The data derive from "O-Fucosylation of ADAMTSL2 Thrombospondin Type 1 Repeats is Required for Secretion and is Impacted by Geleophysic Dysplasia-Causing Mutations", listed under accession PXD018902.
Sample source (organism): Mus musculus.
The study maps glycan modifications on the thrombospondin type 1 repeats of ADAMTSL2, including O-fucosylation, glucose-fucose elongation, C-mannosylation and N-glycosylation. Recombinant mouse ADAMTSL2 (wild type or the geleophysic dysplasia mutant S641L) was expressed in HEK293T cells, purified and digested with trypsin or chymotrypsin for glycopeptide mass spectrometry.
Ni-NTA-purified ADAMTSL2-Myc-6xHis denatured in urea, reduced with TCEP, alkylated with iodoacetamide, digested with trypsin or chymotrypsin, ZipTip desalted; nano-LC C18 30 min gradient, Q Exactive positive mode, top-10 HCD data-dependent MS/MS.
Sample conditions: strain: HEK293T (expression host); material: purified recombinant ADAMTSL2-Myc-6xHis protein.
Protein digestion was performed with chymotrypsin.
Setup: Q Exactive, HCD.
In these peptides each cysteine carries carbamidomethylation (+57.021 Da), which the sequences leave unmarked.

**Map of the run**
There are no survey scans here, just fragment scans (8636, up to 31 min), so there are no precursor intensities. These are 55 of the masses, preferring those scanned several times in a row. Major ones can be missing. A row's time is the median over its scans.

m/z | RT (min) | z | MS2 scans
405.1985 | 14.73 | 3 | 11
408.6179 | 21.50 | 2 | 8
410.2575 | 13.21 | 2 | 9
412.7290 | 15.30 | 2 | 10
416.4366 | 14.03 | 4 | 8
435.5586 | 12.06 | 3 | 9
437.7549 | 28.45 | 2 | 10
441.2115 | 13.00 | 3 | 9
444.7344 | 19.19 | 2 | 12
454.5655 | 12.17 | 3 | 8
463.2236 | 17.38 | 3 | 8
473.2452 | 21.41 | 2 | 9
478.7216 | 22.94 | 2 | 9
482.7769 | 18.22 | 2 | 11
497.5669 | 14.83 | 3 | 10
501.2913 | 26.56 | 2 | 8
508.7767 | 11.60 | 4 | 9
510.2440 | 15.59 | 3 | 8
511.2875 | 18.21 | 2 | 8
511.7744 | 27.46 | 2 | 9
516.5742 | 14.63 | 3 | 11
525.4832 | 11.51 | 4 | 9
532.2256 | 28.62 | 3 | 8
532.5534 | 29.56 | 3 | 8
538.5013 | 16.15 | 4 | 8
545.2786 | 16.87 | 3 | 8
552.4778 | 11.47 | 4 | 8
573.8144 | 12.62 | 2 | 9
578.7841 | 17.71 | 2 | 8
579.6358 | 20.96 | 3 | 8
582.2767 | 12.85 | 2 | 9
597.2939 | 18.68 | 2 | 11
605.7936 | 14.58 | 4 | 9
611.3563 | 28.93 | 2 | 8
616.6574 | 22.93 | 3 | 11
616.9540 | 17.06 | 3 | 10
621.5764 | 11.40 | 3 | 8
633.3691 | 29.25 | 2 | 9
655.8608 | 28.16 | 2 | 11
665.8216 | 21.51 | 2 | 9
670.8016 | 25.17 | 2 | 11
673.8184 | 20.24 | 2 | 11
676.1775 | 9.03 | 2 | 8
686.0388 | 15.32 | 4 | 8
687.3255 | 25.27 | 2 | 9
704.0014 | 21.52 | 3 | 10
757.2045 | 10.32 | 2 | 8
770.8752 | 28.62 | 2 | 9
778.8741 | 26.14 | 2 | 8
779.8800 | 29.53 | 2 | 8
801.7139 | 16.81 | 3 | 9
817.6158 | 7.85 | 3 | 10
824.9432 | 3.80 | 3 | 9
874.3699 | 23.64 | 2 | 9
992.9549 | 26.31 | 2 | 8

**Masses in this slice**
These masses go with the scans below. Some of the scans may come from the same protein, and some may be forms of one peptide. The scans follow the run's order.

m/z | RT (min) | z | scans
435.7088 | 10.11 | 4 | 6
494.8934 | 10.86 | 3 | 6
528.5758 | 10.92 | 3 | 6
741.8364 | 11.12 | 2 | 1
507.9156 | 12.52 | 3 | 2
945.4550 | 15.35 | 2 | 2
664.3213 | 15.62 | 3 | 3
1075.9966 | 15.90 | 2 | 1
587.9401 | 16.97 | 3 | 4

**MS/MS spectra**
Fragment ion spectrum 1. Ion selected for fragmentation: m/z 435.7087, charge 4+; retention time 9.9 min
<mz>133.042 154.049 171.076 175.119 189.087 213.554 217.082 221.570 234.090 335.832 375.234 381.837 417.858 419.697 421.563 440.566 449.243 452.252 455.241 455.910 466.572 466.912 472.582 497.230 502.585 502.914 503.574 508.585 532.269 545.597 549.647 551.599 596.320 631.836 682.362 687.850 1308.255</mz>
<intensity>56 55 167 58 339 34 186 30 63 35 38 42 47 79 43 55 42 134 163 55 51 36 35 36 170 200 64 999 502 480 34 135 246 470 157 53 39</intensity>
Hits:
- SECTAKCGERSVVTR [99%]
Marked peaks: immonium C(cam) at 133.042, y1 at 175.119, a2 at 189.087, b2 at 217.082, y3 at 375.234, y11^3 at 421.563, y8^2 at 452.252, y12^3 at 455.241, y13^3 at 508.585, y9^2 at 532.269, y14^3 at 551.599, y10^2 at 596.320, y11^2 at 631.836, y12^2 at 682.362

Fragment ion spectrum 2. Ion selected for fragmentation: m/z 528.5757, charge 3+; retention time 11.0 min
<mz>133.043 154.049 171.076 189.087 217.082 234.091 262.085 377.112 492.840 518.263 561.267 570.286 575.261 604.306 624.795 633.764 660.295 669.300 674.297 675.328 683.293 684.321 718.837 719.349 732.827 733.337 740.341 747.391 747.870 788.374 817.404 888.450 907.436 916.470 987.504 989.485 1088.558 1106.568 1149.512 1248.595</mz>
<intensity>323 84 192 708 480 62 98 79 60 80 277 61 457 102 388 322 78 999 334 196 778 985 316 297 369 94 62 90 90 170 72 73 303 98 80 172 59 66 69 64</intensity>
Compared with scan 1, the neutral mass is about 156.10 Da lighter. Shared peaks include scan 1's b2. Moved by the same mass, divided by the ion's charge: that scan's y10^2 to 518.263 (y9^2 here), y12^2 to 604.306 (y11^2 here).
Hits:
- SECTAKCGERSVVT [99%]
Marked peaks: immonium C(cam) at 133.043, a2 at 189.087, b2 at 217.082, int. CT-28 at 234.091, int. CT at 262.085, b3 at 377.112, y9^2 at 518.263, y11^2 at 604.306, b11^2 at 633.764, b12-18^2 at 674.297, y12-18^2 at 675.328, b12^2 at 683.293, y12^2 at 684.321, b13^2 at 732.827, y13-17^2 at 740.341, y7 at 747.391, y8 at 907.436, y10-18 at 1088.558, y10 at 1106.568

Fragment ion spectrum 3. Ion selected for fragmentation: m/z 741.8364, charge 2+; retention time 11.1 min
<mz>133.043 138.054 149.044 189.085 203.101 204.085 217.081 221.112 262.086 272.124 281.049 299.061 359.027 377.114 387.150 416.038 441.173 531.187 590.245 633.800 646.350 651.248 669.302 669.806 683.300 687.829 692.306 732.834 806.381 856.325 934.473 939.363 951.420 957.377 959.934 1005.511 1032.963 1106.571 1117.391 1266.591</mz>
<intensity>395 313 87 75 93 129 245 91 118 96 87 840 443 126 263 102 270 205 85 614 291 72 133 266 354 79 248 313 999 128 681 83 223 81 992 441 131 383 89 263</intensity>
Compared with scan 2, this peptide measures about 101.05 Da lighter. Recurring here: scan 2's b2, b3 and b12^2. Shifted by that mass, divided by the ion's charge: scan 2's y7 to 646.350 (y6 here), y8 to 806.381 (y7 here), y10 to 1005.511 (y9 here), y12^2 to 633.800 (y11^2 here).
Hits:
- SECTAKCGERSVV [99%]
Marked peaks: immonium C(cam) at 133.043, a2 at 189.085, b2 at 217.081, int. CT at 262.086, b3 at 377.114, b5-18 at 531.187, b10^2 at 590.245, y11^2 at 633.800, y6 at 646.350, b12^2 at 683.300, precursor-18^2 at 732.834, y7 at 806.381, y8 at 934.473, y9 at 1005.511, y10 at 1106.571, y11 at 1266.591

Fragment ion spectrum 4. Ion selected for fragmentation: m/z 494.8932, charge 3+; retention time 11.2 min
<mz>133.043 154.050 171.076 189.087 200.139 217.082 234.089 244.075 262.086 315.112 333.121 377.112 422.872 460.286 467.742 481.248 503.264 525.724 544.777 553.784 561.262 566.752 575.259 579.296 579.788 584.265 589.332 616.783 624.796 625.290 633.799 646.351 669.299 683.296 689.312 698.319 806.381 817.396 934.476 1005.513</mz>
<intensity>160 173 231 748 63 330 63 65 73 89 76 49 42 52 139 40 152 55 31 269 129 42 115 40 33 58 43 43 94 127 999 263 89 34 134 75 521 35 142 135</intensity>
The same neutral mass as scan 3, in a different charge state and at about the same time. The peaks in common include that scan's b2, b3, b12^2, y6, y7, y8, y9 and y11^2.
Hits:
- SECTAKCGERSVV [99%]
Marked peaks: immonium C(cam) at 133.043, a2 at 189.087, int. AK at 200.139, b2 at 217.082, int. CT-28 at 234.089, int. CT-18 at 244.075, int. CT at 262.086, int. CTA-18 at 315.112, int. CTA at 333.121, b3 at 377.112, y11^3 at 422.872, y4 at 460.286, y8^2 at 467.742, y9^2 at 503.264, y10-18^2 at 544.777, y10^2 at 553.784, y5 at 589.332, y11-18^2 at 624.796, y11-17^2 at 625.290, y11^2 at 633.799, y6 at 646.351, b12^2 at 683.296, y12-18^2 at 689.312, y12^2 at 698.319, y7 at 806.381, y8 at 934.476, y9 at 1005.513

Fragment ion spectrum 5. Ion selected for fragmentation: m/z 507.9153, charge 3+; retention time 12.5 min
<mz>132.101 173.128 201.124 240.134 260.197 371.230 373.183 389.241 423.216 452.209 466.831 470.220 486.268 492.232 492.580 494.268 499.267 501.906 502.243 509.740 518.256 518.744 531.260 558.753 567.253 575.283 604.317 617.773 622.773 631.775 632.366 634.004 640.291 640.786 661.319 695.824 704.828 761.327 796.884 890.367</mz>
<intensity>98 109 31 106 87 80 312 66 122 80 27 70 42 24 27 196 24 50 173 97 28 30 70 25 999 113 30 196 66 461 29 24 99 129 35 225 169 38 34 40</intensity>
Hits:
- TRDIRCSEDEKL [99%]
Marked peaks: y1 at 132.101, y2 at 260.197, y3-18 at 371.230, b3 at 373.183, y3 at 389.241, b4 at 486.268, precursor-18^3 at 501.906, precursor-17^3 at 502.243, b8^2 at 509.740, y8^2 at 518.744, b9^2 at 567.253, y9^2 at 575.283, b10-18^2 at 622.773, b10^2 at 631.775, b11^2 at 695.824

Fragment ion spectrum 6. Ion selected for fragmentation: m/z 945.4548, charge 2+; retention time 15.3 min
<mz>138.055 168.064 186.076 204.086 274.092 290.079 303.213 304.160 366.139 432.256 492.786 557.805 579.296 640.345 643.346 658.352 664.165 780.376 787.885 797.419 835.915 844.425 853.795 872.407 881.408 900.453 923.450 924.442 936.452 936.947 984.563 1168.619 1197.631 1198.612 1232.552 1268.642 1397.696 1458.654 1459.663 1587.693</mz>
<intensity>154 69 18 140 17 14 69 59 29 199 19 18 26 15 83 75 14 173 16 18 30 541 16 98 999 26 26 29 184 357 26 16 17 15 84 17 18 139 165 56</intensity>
Hits:
- SDLCEATEAVRPEERK [99%]
Marked peaks: int. CE at 290.079, y2 at 303.213, y3 at 432.256, y8^2 at 492.786, y5-18 at 640.345, y11^2 at 643.346, y5 at 658.352, y13^2 at 787.885, y6-17 at 797.419, y14-17^2 at 835.915, y14^2 at 844.425, b15^2 at 872.407, precursor-18^2 at 936.452, precursor-17^2 at 936.947, y8 at 984.563, y10-17 at 1197.631, b11 at 1232.552, y12-17 at 1397.696, b13 at 1458.654, b13 M+1 at 1459.663, b14 at 1587.693

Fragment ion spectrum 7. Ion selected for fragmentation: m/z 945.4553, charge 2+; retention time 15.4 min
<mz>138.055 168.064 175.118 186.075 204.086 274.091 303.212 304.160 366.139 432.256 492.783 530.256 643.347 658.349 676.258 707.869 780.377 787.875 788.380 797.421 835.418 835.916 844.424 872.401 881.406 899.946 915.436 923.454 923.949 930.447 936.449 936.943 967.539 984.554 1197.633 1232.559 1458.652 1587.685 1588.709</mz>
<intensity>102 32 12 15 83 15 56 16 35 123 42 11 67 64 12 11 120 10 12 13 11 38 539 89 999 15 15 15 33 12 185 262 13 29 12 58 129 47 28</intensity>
Same precursor as scan 6 and at about the same time. Shared peaks include scan 6's y2, y3, y5, y8, y8^2, y11^2, y13^2 and y14^2.
Hits:
- SDLCEATEAVRPEERK [99%]
Marked peaks: y2 at 303.212, y3 at 432.256, y8^2 at 492.783, y11^2 at 643.347, y5 at 658.349, b6 at 676.258, y12^2 at 707.869, y13^2 at 787.875, y13^2 M+1 at 788.380, y6-17 at 797.421, y14-18^2 at 835.418, y14-17^2 at 835.916, y14^2 at 844.424, b15^2 at 872.401, precursor-18^2 at 936.449, precursor-17^2 at 936.943, y8-17 at 967.539, y8 at 984.554, y10-17 at 1197.633, b11 at 1232.559, b13 at 1458.652, b14 at 1587.685

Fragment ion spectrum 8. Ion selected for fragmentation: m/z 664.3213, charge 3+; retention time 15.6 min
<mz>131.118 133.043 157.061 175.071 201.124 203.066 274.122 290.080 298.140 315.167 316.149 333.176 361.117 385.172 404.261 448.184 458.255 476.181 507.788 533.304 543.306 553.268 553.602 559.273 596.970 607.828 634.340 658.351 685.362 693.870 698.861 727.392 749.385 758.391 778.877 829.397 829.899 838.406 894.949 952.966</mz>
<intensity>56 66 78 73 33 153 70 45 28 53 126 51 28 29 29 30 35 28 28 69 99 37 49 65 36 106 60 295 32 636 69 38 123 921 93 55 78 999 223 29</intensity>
Against scan 7, the neutral mass is about 101.05 Da heavier. Shifted by that mass, divided by the ion's charge: scan 7's y2 to 404.261 (y3 here), y3 to 533.304 (y4 here), y8^2 to 543.306 (y9^2 here), y11^2 to 693.870 (y12^2 here), y12^2 to 758.391 (y13^2 here).
Hits:
- SDLCEATEAVRPEERKT [99%]
Marked peaks: immonium C(cam) at 133.043, a2 at 175.071, b2 at 203.066, int. LC at 274.122, int. CE at 290.080, b3-18 at 298.140, b3 at 316.149, int. CEA at 361.117, y3 at 404.261, a4 at 448.184, y7^2 at 458.255, b4 at 476.181, y8^2 at 507.788, y4 at 533.304, y9^2 at 543.306, y14^3 at 559.273, y15^3 at 596.970, y10^2 at 607.828, y11^2 at 658.351, y12-17^2 at 685.362, y12^2 at 693.870, y13-18^2 at 749.385, y13^2 at 758.391, y14-18^2 at 829.397, y14-17^2 at 829.899, y14^2 at 838.406, y15^2 at 894.949

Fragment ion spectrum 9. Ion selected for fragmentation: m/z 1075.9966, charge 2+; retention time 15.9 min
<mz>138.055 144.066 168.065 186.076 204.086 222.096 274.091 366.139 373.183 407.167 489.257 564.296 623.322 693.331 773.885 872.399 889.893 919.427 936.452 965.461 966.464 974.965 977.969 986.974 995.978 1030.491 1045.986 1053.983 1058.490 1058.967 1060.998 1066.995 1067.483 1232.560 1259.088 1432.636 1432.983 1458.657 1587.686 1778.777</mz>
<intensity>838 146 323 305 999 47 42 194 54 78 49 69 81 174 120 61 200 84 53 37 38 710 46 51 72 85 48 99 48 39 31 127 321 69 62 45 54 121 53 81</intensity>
Compared with scan 8, the neutral mass is about 160.04 Da heavier. Moved by the same mass, divided by the ion's charge: that scan's y3 to 564.296 (y4 here), y4 to 693.331 (y5 here), y9^2 to 623.322 (y10^2 here), y12^2 to 773.885 (y13^2 here), y15^2 to 974.965 (y16^2 here).
Hits:
- SDLCEATEAVRPEERKTC [99%]
Marked peaks: y4 at 564.296, y10^2 at 623.322, y5 at 693.331, y13^2 at 773.885, b15^2 at 872.399, y7 at 919.427, b16^2 at 936.452, y16-17^2 at 966.464, y16^2 at 974.965, b17-18^2 at 977.969, b17^2 at 986.974, y8-17 at 1058.490, precursor-18^2 at 1066.995, precursor-17^2 at 1067.483, b11 at 1232.560, b13 at 1458.657, b14 at 1587.686

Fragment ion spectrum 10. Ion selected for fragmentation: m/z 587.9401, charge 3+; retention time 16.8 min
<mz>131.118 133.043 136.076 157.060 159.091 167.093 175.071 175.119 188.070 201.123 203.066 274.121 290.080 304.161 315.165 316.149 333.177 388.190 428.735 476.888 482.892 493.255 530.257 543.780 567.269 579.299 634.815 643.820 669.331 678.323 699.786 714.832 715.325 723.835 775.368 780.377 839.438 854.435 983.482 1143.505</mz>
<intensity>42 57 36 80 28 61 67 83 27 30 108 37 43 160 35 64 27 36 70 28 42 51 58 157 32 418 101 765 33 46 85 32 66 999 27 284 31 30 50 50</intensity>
Against scan 6, this peptide measures about 128.10 Da lighter. Shifted by that mass, divided by the ion's charge: that scan's y2 to 175.119 (y1 here), y3 to 304.161 (y2 here), y5 to 530.257 (y4 here), y8^2 to 428.735 (y7^2 here), y11^2 to 579.299 (y10^2 here).
Hits:
- SDLCEATEAVRPEER [99%]
Marked peaks: immonium C(cam) at 133.043, a2 at 175.071, y1 at 175.119, b2 at 203.066, int. LC at 274.121, int. CE at 290.080, y2 at 304.161, b3 at 316.149, y7^2 at 428.735, y12^3 at 482.892, y8^2 at 493.255, y4 at 530.257, y9^2 at 543.780, y10^2 at 579.299, y11-18^2 at 634.815, y11^2 at 643.820, y5-17 at 669.331, y12-18^2 at 714.832, y12-17^2 at 715.325, y12^2 at 723.835, y13^2 at 780.377, y7-17 at 839.438

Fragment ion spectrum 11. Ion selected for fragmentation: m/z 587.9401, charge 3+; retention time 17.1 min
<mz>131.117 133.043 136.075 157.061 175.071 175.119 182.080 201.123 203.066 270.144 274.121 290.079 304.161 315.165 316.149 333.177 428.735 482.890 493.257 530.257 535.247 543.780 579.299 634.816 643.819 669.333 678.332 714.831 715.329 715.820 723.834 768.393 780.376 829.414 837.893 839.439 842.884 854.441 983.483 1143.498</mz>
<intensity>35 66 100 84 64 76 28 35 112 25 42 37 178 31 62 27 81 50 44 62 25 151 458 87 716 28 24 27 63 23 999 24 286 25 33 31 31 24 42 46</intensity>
The same precursor as scan 10 and at about the same time. The peaks in common include that scan's y7^2, y8^2, y9^2, y10^2, y11^2, y12^2, y12^3 and y13^2.
Hits:
- SDLCEATEAVRPEER [99%]
Marked peaks: immonium C(cam) at 133.043, a2 at 175.071, y1 at 175.119, b2 at 203.066, int. LC at 274.121, int. CE at 290.079, y2 at 304.161, b3 at 316.149, y7^2 at 428.735, y12^3 at 482.890, y8^2 at 493.257, y4 at 530.257, y9^2 at 543.780, y10^2 at 579.299, y11-18^2 at 634.816, y11^2 at 643.819, y5-17 at 669.333, y12-18^2 at 714.831, y12^2 at 723.834, y6-17 at 768.393, y13^2 at 780.376, y14^2 at 837.893, y7-17 at 839.439

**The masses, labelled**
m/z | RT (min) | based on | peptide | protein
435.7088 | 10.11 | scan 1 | SECTAKCGERSVVTR | Adamtsl2
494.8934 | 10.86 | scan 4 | SECTAKCGERSVV | Adamtsl2
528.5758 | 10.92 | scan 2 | SECTAKCGERSVVT | Adamtsl2
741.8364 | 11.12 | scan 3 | SECTAKCGERSVV | Adamtsl2
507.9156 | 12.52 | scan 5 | TRDIRCSEDEKL | Adamtsl2
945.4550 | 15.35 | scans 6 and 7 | SDLCEATEAVRPEERK | Adamtsl2
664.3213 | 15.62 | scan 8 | SDLCEATEAVRPEERKT | Adamtsl2
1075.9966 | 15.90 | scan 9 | SDLCEATEAVRPEERKTC | Adamtsl2
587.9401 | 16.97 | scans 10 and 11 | SDLCEATEAVRPEER | Adamtsl2

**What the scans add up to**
- Scans 1, 2, 3, 4, 5, 6, 7, 8, 9, 10 and 11: 8 peptides of ADAMTS-like protein 2 (Adamtsl2, Q7TSK7). These scans cover residues 669-686 and 701-725 of its 957 residues.